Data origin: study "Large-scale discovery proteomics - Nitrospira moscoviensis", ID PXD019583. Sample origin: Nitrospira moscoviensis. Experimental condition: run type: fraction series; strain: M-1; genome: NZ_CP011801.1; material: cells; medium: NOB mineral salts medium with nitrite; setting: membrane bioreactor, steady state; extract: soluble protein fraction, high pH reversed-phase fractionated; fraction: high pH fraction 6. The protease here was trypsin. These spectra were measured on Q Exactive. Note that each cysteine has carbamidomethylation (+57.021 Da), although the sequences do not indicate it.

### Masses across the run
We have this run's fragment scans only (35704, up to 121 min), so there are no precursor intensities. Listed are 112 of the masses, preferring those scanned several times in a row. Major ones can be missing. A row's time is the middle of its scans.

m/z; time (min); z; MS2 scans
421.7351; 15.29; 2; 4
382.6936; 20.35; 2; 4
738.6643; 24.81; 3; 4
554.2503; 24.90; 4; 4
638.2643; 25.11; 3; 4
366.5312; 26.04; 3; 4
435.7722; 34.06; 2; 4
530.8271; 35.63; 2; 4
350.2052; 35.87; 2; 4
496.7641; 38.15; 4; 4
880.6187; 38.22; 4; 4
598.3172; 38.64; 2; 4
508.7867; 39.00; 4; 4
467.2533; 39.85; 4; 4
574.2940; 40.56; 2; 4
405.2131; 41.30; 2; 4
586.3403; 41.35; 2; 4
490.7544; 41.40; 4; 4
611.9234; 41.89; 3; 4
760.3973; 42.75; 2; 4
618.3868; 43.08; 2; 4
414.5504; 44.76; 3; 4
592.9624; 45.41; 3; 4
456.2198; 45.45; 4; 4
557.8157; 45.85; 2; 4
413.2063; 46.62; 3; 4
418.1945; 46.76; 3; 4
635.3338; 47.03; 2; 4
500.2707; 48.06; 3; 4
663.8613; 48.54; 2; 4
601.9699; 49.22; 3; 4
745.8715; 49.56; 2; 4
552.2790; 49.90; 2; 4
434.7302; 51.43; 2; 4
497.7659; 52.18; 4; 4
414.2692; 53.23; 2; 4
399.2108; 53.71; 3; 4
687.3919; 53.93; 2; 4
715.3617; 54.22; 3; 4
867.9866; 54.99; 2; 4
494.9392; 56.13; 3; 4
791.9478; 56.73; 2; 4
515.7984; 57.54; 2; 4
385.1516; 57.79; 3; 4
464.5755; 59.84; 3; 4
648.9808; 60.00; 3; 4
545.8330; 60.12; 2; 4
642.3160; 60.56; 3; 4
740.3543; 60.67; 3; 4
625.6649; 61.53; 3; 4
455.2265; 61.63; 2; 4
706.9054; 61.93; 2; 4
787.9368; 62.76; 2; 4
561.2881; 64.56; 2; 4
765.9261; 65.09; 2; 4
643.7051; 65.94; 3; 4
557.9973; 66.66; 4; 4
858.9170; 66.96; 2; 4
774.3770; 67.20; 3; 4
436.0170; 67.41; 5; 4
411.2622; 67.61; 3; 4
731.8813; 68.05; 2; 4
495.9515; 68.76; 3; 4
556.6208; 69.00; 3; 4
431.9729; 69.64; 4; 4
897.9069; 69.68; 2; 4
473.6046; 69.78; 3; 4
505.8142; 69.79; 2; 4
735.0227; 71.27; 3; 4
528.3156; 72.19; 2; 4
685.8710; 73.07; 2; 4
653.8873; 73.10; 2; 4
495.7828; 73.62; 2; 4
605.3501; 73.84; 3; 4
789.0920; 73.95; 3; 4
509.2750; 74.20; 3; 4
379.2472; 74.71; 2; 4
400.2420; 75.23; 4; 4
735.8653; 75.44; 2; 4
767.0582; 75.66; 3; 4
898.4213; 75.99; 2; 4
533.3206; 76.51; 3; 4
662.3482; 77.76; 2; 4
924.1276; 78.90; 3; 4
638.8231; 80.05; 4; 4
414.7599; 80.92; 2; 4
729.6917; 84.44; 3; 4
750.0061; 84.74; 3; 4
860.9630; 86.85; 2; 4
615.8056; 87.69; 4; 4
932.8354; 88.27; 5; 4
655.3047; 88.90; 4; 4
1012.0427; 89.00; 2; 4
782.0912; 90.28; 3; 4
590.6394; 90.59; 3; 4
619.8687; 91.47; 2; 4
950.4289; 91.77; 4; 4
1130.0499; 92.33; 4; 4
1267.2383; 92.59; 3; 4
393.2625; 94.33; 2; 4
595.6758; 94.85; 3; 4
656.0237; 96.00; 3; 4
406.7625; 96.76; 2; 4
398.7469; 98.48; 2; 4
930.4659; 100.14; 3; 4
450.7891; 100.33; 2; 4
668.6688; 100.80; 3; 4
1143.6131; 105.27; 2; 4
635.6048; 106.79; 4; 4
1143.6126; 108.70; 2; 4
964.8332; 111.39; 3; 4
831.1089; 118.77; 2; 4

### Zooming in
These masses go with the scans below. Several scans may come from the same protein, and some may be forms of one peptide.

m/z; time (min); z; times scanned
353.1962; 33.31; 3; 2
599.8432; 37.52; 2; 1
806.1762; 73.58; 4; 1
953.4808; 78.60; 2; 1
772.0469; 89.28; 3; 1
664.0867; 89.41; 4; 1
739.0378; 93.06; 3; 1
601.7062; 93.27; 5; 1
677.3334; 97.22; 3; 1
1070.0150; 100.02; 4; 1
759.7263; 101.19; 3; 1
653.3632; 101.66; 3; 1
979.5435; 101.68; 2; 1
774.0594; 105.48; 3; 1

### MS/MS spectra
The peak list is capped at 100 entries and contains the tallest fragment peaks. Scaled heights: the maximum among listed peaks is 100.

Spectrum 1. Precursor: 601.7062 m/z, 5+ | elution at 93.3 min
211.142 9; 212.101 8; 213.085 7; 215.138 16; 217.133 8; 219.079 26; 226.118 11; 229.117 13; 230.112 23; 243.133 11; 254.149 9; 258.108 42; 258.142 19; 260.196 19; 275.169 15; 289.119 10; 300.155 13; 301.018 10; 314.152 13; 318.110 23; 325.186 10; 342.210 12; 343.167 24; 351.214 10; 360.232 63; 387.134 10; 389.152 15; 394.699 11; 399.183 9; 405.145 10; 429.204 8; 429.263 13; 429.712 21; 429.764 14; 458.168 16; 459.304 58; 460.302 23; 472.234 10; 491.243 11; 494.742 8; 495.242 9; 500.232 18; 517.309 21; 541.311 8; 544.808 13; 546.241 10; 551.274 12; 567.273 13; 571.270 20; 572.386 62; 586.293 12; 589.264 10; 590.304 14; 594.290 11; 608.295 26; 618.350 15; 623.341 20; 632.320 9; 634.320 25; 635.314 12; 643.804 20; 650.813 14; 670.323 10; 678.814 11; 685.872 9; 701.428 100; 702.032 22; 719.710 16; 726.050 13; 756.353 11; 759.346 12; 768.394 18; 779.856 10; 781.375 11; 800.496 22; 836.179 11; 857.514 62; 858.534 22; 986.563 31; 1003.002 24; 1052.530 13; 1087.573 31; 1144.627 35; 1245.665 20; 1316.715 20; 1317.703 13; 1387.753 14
What it could be:
- LSMADALEAVGHDVHAAATGTEGVELVGKR [90%]
Interpreted peaks: {"701.428": "y6", "360.232": "y3", "572.386": "y5", "857.514": "y8", "459.304": "y4", "258.108": "int(ADA)", "1144.627": "y11", "986.563": "y9", "1087.573": "y22^2+", "318.110": "int(MAD)", "230.112": "int(ATG)", "800.496": "y7", "1245.665": "y12", "1316.715": "y13", "623.341": "y12^2+", "768.394": "y23^3+", "1387.753": "y14", "429.764": "y8^2+ 13C", "314.152": "b3-H2O", "429.263": "y8^2+", "300.155": "int(DAL)", "342.210": "y6-H2O^2+", "351.214": "y6^2+", "589.264": "b6", "405.145": "int(SMAD)", "685.872": "y14-NH3^2+", "212.101": "int(ATG-H2O)"}

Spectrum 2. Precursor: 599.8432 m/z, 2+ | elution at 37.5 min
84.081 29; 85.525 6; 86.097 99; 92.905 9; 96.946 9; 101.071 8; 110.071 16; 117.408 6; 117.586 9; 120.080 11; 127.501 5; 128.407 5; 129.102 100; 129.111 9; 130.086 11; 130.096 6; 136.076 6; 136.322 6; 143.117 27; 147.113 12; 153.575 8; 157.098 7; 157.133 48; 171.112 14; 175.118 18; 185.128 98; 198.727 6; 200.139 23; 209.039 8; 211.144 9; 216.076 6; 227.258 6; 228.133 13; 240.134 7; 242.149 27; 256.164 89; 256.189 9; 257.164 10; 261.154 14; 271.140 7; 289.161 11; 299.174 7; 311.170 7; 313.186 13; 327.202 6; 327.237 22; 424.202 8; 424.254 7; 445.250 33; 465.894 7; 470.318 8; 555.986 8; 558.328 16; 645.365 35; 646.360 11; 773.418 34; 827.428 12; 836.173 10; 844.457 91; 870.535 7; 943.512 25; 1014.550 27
What it could be:
- IAAVAQSIGVNR [99%]
Interpreted peaks: {"129.102": "int(GV-CO)", "86.097": "immonium L/I", "185.128": "b2", "844.457": "y8", "256.164": "b3", "157.133": "a2", "645.365": "y6", "773.418": "y7", "445.250": "y4", "143.117": "int(AV-CO)", "242.149": "int(AAV)", "175.118": "y1", "558.328": "y5", "171.112": "int(AV)", "313.186": "int(AAVA)", "827.428": "y8-NH3", "289.161": "y2", "101.071": "immonium Q", "157.098": "int(GV)", "271.140": "int(GVN)"}

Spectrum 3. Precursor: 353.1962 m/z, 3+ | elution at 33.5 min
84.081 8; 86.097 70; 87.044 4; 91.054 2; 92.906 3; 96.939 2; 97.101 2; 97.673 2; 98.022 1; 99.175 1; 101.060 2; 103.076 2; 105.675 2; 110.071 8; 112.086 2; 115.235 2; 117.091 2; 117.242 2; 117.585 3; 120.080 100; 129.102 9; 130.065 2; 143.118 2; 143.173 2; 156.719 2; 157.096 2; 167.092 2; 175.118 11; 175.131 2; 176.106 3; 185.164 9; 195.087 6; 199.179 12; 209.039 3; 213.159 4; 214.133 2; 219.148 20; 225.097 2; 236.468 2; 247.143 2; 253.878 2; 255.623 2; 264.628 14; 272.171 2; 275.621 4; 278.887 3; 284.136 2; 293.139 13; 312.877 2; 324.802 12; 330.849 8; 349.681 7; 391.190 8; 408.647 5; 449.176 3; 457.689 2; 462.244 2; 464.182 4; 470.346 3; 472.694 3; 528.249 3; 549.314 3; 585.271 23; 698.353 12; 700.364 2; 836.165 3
What it could be:
- FVILGHSER [99%]
Interpreted peaks: {"120.080": "immonium F", "86.097": "immonium L/I", "585.271": "y5", "219.148": "a2", "264.628": "y4^2+", "293.139": "y5^2+", "698.353": "y6", "175.118": "y1", "185.164": "int(VI-CO)", "391.190": "y3", "110.071": "immonium H", "349.681": "y6^2+", "195.087": "int(GH)", "213.159": "int(VI)", "528.249": "y4", "284.136": "y5-H2O^2+", "255.623": "y4-H2O^2+", "247.143": "b2", "167.092": "int(GH-CO)", "225.097": "int(HS)", "112.086": "immonium R-NH3"}

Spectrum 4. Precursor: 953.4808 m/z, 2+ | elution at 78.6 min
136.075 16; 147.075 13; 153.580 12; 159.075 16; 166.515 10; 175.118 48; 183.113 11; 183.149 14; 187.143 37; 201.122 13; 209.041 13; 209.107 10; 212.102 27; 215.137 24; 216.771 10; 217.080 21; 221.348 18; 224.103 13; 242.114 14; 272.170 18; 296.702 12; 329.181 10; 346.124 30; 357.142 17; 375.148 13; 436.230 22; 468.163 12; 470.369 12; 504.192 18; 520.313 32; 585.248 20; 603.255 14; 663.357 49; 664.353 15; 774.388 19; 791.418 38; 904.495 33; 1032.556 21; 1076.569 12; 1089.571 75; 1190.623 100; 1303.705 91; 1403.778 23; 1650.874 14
What it could be:
- GTTDEVLTGQLQGGLGGFR [99%]
Interpreted peaks: {"1190.623": "y12", "1303.705": "y13", "1089.571": "y11", "663.357": "y7", "175.118": "y1", "791.418": "y8", "187.143": "int(LT-CO)", "904.495": "y9", "346.124": "int(TDE)", "215.137": "int(LT)", "436.230": "y4", "1032.556": "y10", "217.080": "int(TD)", "585.248": "b6-H2O", "774.388": "y8-NH3", "504.192": "b5", "357.142": "b4-H2O", "159.075": "b2", "603.255": "b6", "242.114": "b3-H2O", "375.148": "b4"}

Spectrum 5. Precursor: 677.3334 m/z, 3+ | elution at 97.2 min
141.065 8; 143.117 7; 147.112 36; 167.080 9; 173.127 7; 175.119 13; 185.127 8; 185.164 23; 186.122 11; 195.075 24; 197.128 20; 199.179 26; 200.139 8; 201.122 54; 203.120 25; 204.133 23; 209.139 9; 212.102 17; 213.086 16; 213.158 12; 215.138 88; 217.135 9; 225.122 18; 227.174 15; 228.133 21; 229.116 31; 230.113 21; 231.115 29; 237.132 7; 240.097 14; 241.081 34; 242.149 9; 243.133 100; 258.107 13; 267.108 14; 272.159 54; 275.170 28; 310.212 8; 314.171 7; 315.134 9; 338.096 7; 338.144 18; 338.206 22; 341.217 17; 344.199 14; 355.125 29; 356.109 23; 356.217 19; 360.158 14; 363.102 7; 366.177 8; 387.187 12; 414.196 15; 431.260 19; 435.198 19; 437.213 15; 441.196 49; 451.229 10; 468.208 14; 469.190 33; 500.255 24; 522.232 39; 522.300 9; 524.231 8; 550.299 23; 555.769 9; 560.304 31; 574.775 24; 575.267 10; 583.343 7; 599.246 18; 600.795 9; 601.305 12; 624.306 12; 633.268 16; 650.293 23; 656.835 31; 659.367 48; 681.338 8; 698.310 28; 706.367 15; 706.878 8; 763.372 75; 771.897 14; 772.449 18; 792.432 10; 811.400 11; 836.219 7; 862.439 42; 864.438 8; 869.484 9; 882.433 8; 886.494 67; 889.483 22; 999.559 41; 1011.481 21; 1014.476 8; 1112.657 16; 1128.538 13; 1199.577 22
What it could be:
- QEDIMVIAEHVLQSCAGK selected as M+2 [99%]
Interpreted peaks: {"763.372": "y7", "862.439": "y8", "522.232": "y5", "147.112": "y1", "241.081": "b2-NH3", "469.190": "b4-NH3", "656.835": "y12^2+", "355.125": "b3-H2O", "275.170": "y3", "698.310": "b6-H2O", "574.775": "b10-H2O^2+", "500.255": "y9^2+", "356.109": "b3-NH3", "650.293": "y6", "204.133": "y2", "1199.577": "y11", "230.113": "a2", "1011.481": "b9-H2O", "435.198": "y4", "599.246": "b5-H2O", "338.144": "int(AEH)", "341.217": "int(VLQ)", "633.268": "y6-NH3", "706.367": "y13^2+", "437.213": "int(AEHV)", "344.199": "int(IMV)", "240.097": "b2-H2O", "360.158": "int(DIM)", "468.208": "b4-H2O", "1128.538": "y10", "258.107": "b2", "624.306": "b11-H2O^2+", "186.122": "y2-H2O", "811.400": "b7-H2O", "575.267": "b10-NH3^2+", "451.229": "int(IAEH)", "555.769": "y10-H2O^2+", "681.338": "b12-NH3^2+", "882.433": "b8-H2O", "366.177": "int(EHV)", "314.171": "int(IAE)"}

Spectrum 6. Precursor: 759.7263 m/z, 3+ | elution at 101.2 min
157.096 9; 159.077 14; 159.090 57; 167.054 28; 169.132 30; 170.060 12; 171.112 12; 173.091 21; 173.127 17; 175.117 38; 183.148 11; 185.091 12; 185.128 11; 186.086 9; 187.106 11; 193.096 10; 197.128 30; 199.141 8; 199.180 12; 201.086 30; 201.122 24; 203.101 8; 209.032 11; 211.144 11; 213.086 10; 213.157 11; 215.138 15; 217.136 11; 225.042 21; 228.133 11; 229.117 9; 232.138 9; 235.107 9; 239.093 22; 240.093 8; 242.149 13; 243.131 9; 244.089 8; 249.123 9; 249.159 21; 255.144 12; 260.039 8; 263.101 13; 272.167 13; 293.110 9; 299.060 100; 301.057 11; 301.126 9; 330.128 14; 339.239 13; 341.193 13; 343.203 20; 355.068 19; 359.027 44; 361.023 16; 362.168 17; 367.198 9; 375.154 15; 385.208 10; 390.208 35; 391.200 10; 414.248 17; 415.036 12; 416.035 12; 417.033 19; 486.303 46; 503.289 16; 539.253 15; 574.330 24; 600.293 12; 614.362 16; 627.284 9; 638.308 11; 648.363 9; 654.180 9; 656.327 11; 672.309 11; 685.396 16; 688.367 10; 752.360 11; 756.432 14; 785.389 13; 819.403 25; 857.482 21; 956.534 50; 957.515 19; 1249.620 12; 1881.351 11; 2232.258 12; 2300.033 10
What it could be:
- AEELTTLSIAYEPVWAIGTGR [90%]
Interpreted peaks: {"159.090": "immonium W", "956.534": "y9", "175.117": "y1", "390.208": "y4", "201.086": "b2", "574.330": "y6", "173.091": "a2", "503.289": "y5", "330.128": "b3", "232.138": "y2", "627.284": "b6-H2O"}

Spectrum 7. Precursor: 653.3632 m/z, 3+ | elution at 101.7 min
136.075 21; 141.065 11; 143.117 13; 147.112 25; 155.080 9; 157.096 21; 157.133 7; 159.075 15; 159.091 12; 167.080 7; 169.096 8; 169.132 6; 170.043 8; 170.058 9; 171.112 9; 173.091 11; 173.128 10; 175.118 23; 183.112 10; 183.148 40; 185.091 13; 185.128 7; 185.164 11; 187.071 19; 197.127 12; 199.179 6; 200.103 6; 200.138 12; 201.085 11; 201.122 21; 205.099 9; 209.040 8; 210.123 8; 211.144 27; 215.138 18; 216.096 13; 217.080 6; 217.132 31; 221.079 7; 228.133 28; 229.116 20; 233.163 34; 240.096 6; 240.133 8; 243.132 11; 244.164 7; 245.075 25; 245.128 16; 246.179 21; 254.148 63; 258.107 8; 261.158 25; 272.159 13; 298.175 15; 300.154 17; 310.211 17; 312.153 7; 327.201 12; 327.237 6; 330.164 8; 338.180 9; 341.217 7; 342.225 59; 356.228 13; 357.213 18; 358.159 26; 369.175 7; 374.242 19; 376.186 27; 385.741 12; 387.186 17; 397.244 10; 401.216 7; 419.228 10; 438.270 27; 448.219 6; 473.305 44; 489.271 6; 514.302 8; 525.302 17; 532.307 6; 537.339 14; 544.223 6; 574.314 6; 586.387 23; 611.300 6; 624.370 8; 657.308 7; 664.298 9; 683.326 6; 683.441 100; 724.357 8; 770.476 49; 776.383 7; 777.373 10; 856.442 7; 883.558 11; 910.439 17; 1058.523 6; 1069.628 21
What it could be:
- GTLFLDEIGEISPIVQVK [99%]
Interpreted peaks: {"683.441": "y6", "254.148": "b3-H2O", "342.225": "y6^2+", "770.476": "y7", "473.305": "y4", "438.270": "int(PIVQ)", "376.186": "int(FLD)", "358.159": "int(LDE)", "147.112": "y1", "586.387": "y5", "1069.628": "y10", "246.179": "y2", "374.242": "y3", "357.213": "y3-NH3", "310.211": "int(PIV)", "387.186": "int(GEIS)", "300.154": "int(EIG)", "159.075": "b2", "298.175": "int(ISP)", "537.339": "int(PIVQV)", "356.228": "y3-H2O", "272.159": "b3", "385.741": "y7^2+", "327.201": "int(VQV)", "883.558": "y8", "141.065": "b2-H2O", "419.228": "b4", "397.244": "int(SPIV)", "514.302": "b5-H2O", "330.164": "int(EIS)", "401.216": "b4-H2O", "341.217": "int(IVQ)", "312.153": "int(EIS-H2O)", "244.164": "a3", "776.383": "b7", "532.307": "b5", "489.271": "int(LFLD)"}

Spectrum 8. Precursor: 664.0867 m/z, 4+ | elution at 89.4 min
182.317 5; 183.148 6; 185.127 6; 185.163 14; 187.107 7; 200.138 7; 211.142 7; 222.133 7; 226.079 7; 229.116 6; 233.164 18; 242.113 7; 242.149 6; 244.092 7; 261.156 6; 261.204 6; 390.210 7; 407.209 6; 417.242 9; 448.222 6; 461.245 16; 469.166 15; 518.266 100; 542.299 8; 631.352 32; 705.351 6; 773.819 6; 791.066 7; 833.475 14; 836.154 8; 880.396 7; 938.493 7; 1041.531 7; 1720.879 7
What it could be:
- ENQDLKEALEDKFSFGGILGANTR selected as M+1 [90%]
Interpreted peaks: {"518.266": "y5", "631.352": "y6", "461.245": "y4", "469.166": "b4-H2O", "244.092": "b2", "390.210": "y3", "1041.531": "b9", "226.079": "b2-H2O", "229.116": "int(DL)", "242.149": "int(LGA)", "185.127": "int(AL)"}

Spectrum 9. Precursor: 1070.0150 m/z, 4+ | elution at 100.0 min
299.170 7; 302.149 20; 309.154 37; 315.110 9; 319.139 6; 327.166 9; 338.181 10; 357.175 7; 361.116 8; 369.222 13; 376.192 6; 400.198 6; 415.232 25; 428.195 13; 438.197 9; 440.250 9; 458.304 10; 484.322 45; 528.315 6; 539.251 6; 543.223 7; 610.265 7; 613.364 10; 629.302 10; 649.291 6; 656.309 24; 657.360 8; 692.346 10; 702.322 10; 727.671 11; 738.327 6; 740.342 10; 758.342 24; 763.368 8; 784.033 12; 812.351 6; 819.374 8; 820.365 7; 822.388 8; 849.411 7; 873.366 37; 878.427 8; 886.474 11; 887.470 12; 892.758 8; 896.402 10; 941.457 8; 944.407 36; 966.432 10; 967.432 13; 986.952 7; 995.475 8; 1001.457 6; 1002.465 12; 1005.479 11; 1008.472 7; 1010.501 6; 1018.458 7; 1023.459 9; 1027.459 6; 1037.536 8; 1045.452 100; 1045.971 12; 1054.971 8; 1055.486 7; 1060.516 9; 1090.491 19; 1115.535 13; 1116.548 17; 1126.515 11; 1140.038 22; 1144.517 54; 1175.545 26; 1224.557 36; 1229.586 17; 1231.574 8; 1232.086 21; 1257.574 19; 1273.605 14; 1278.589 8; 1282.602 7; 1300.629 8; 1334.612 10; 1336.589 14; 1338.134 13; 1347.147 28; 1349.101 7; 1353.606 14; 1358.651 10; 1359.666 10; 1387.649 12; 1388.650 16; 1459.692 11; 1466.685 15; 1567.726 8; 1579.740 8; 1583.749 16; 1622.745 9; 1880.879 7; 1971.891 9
What it could be:
- ACELAASHNQHLFDTLYHAVALTEPGATLVTADEQYYR selected as M+1 [99%]
Interpreted peaks: {"1045.452": "y8", "1144.517": "y9", "873.366": "y6", "944.407": "y7", "1347.147": "b24^2+", "1175.545": "b21^2+", "758.342": "y5", "1140.038": "b20^2+", "1232.086": "b22^2+", "1090.491": "b19^2+", "1583.749": "y14", "1273.605": "b23-H2O^2+", "1338.134": "b24-H2O^2+", "784.033": "b21^3+", "1045.971": "b18-H2O^2+", "1459.692": "b27^2+", "1126.515": "y9-H2O", "629.302": "y4", "740.342": "b13^2+", "1359.666": "y11 13C", "1358.651": "y11", "338.181": "y2", "896.402": "b16-NH3^2+", "327.166": "int(PGAT)", "440.250": "int(PGATL)", "1971.891": "b17", "1054.971": "b18^2+", "361.116": "b3", "1282.602": "b23^2+", "610.265": "b11^2+"}

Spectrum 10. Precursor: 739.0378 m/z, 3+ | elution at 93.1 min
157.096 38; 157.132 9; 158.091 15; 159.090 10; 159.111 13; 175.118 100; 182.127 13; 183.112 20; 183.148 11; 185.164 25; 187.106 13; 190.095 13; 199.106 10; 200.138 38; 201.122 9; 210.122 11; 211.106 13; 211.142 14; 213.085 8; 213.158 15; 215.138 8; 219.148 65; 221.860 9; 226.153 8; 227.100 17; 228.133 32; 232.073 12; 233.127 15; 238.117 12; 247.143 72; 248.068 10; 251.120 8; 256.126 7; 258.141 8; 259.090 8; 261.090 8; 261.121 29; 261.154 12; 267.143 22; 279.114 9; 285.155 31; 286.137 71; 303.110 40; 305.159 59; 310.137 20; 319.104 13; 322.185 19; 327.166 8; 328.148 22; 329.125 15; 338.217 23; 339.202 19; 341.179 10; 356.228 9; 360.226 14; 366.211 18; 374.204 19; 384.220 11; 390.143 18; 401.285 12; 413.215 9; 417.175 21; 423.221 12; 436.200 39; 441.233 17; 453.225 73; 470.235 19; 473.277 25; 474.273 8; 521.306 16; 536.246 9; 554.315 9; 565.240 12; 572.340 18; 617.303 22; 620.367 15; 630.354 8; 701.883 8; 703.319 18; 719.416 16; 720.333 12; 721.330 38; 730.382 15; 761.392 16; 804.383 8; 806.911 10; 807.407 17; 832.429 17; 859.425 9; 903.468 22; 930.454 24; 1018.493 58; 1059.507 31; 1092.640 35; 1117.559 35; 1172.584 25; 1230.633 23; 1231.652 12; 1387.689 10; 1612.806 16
What it could be:
- VSCAALPETLLEAELFGHEK selected as M+1 [90%]
Interpreted peaks: {"1059.507": "y9", "1172.584": "y10", "930.454": "y8", "617.303": "y5", "470.235": "y4", "807.407": "y14^2+ 13C", "1612.806": "y14", "329.125": "b3-H2O", "730.382": "y6", "159.111": "a2", "187.106": "b2", "806.911": "y14^2+", "413.215": "y3", "859.425": "y7", "258.141": "y2-H2O"}

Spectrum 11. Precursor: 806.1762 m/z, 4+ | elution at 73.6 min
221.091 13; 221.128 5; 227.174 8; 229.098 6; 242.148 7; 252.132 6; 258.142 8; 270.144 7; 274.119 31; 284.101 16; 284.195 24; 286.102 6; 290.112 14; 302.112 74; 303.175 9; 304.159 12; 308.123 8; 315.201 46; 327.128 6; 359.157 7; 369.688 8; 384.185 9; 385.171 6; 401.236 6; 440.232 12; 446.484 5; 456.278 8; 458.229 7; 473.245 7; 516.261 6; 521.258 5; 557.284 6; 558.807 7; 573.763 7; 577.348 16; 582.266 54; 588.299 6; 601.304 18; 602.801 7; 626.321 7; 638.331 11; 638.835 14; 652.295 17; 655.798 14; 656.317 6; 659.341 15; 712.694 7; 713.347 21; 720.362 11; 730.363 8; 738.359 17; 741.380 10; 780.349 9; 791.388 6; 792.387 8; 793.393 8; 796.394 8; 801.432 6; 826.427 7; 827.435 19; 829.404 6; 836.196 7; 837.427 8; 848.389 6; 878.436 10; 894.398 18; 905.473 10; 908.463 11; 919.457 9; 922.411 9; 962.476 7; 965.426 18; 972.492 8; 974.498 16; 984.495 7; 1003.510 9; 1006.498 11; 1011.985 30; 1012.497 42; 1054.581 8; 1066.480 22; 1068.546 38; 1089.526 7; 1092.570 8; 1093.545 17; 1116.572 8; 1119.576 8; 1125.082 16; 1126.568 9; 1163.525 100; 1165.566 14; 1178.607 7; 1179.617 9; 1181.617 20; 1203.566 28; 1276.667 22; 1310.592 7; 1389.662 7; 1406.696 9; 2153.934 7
What it could be:
- LVAATDSTVLILGESGTGKELAANAVHQNSPR selected as M+2 [90%]
Interpreted peaks: {"1068.546": "y21^2+", "1011.985": "y20^2+", "284.195": "b3", "1181.617": "y23^2+", "601.304": "y5", "738.359": "y6", "1093.545": "y10", "1125.082": "y22^2+", "908.463": "y8", "741.380": "b8-H2O", "1406.696": "y13", "456.278": "b5", "1116.572": "y22-NH3^2+", "369.688": "y6^2+", "837.427": "y7", "712.694": "y21^3+", "359.157": "int(AATD)", "473.245": "y4", "242.148": "int(VAA)", "1389.662": "y13-NH3", "401.236": "int(STVL)"}

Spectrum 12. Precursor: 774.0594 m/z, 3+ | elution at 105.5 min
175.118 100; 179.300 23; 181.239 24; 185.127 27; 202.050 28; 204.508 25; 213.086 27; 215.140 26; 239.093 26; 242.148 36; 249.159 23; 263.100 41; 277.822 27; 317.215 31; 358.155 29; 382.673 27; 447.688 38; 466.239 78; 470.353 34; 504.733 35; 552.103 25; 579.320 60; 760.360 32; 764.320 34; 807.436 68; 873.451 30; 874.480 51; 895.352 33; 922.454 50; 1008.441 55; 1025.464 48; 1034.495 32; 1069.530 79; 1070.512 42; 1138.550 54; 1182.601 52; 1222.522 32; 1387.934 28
What it could be:
- QLTADHDMLLIFDEVISGFR [90%]
Interpreted peaks: {"175.118": "y1", "1069.530": "y9", "466.239": "y4", "807.436": "y7", "579.320": "y5", "1008.441": "b9-NH3", "1138.550": "b10", "1182.601": "y10", "922.454": "y8", "1025.464": "b9", "263.100": "int(FD)", "447.688": "b8-H2O^2+", "242.148": "b2", "764.320": "b7-NH3", "895.352": "b8-NH3", "215.140": "int(LT)"}

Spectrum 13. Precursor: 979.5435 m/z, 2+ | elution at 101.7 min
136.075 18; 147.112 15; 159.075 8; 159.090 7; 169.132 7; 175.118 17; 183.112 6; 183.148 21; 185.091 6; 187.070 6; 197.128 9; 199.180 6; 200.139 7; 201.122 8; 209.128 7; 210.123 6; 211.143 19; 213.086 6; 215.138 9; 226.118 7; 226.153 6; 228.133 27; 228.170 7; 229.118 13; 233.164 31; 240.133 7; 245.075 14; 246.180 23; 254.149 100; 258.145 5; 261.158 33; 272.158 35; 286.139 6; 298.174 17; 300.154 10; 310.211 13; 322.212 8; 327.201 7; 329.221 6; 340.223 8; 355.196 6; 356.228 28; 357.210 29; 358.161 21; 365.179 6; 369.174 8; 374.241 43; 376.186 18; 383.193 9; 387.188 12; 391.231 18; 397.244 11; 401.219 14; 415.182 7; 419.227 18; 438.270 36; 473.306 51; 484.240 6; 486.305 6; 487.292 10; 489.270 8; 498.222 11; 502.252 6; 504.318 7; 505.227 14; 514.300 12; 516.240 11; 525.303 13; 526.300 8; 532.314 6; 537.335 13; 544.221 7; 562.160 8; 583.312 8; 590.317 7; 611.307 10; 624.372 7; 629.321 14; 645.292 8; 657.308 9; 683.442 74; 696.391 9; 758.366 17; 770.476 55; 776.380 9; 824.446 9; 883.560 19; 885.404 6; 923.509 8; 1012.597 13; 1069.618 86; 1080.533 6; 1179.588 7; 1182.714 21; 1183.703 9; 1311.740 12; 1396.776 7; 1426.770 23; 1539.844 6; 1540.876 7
Same neutral mass as scan 7, in a different charge state and at about the same time. Shared peaks include scan 7's y1, y2, y3, y4, y6, y7, y8 and y10.
What it could be:
- GTLFLDEIGEISPIVQVK [99%]
Interpreted peaks: {"254.149": "b3-H2O", "1069.618": "y10", "683.442": "y6", "770.476": "y7", "473.306": "y4", "374.241": "y3", "438.270": "int(PIVQ)", "272.158": "b3", "261.158": "int(LF)", "233.164": "int(LF-CO)", "357.210": "y3-NH3", "356.228": "y3-H2O", "228.133": "int(VQ)", "1426.770": "y13", "246.180": "y2", "183.148": "int(PI-CO)", "1182.714": "y11", "358.161": "int(LDE)", "883.560": "y8", "211.143": "int(PI)", "376.186": "int(FLD)", "391.231": "a4", "419.227": "b4", "758.366": "b7-H2O", "298.174": "int(ISP)", "147.112": "y1", "629.321": "b6-H2O", "245.075": "int(DE)", "505.227": "int(FLDE)", "401.219": "b4-H2O", "310.211": "int(PIV)", "537.335": "int(PIVQV)", "1012.597": "y9", "229.118": "int(LD)", "387.188": "int(GEIS)", "514.300": "b5-H2O", "1311.740": "y12", "397.244": "int(SPIV)", "300.154": "int(EIG)", "776.380": "b7", "215.138": "int(TL)", "197.128": "int(TL-H2O)", "201.122": "int(IS)", "159.075": "b2", "489.270": "int(LFLD)", "327.201": "int(VQV)", "228.170": "y2-H2O", "504.318": "a5", "200.139": "int(VQ-CO)", "415.182": "int(DEIG)", "183.112": "int(IS-H2O)", "185.091": "int(SP)", "532.314": "b5", "187.070": "int(GE)", "1539.844": "y14"}

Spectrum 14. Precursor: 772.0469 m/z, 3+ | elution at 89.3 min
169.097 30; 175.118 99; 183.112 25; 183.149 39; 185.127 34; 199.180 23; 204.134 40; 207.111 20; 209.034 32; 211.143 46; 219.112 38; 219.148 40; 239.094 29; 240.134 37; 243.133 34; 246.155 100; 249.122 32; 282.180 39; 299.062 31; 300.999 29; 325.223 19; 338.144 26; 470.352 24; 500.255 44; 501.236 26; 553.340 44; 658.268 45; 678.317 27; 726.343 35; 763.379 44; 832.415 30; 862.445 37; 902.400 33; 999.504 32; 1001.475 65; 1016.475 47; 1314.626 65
What it could be:
- ERQEDIMVIAEHVLQSCAGK selected as M+1 [90%]
Interpreted peaks: {"1001.475": "b8", "1314.626": "b11", "658.268": "b5", "763.379": "y7", "500.255": "y9^2+", "204.134": "y2", "862.445": "y8", "726.343": "b12^2+", "902.400": "b7", "999.504": "y9", "832.415": "b14^2+", "501.236": "b8^2+", "338.144": "int(AEH)"}

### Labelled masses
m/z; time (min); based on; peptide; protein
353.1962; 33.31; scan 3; FVILGHSER; tpiA
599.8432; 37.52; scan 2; IAAVAQSIGVNR; tpiA
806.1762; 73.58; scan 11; LVAATDSTVLILGESGTGKELAANAVHQNSPR selected as M+2; Sigma-54 dependent transcriptional regulator (A0A0K2GHD4)
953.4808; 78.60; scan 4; GTTDEVLTGQLQGGLGGFR; tpiA
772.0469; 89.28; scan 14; ERQEDIMVIAEHVLQSCAGK selected as M+1; Sigma-54 dependent transcriptional regulator (A0A0K2GHD4)
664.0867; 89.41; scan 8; ENQDLKEALEDKFSFGGILGANTR selected as M+1; Sigma-54 dependent transcriptional regulator (A0A0K2GHD4)
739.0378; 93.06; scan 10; VSCAALPETLLEAELFGHEK selected as M+1; Sigma-54 dependent transcriptional regulator (A0A0K2GHD4)
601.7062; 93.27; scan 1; LSMADALEAVGHDVHAAATGTEGVELVGKR; Sigma-54 dependent transcriptional regulator (A0A0K2GHD4)
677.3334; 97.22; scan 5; QEDIMVIAEHVLQSCAGK selected as M+2; Sigma-54 dependent transcriptional regulator (A0A0K2GHD4)
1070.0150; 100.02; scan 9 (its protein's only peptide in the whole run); ACELAASHNQHLFDTLYHAVALTEPGATLVTADEQYYR selected as M+1; PIN domain-containing protein (A0A0K2G939) (rests on one peptide)
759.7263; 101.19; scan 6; AEELTTLSIAYEPVWAIGTGR; tpiA
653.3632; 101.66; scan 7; GTLFLDEIGEISPIVQVK; Sigma-54 dependent transcriptional regulator (A0A0K2GHD4)
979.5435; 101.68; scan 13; GTLFLDEIGEISPIVQVK; Sigma-54 dependent transcriptional regulator (A0A0K2GHD4)
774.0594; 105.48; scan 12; QLTADHDMLLIFDEVISGFR; hemL

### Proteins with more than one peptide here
- Scans 1, 5, 7, 8, 10, 11, 13 and 14: 7 peptides of Sigma-54 dependent transcriptional regulator (NITMOv2_3630, A0A0K2GHD4). These scans cover residues 17-46, 127-150, 160-191, 199-218, 238-255 and 317-336 of its 482 residues.
- Scans 2, 3, 4 and 6: 4 peptides of Triosephosphate isomerase (tpiA, A0A0K2G987). These scans cover residues 91-99, 138-177 and 247-258 of its 258 residues.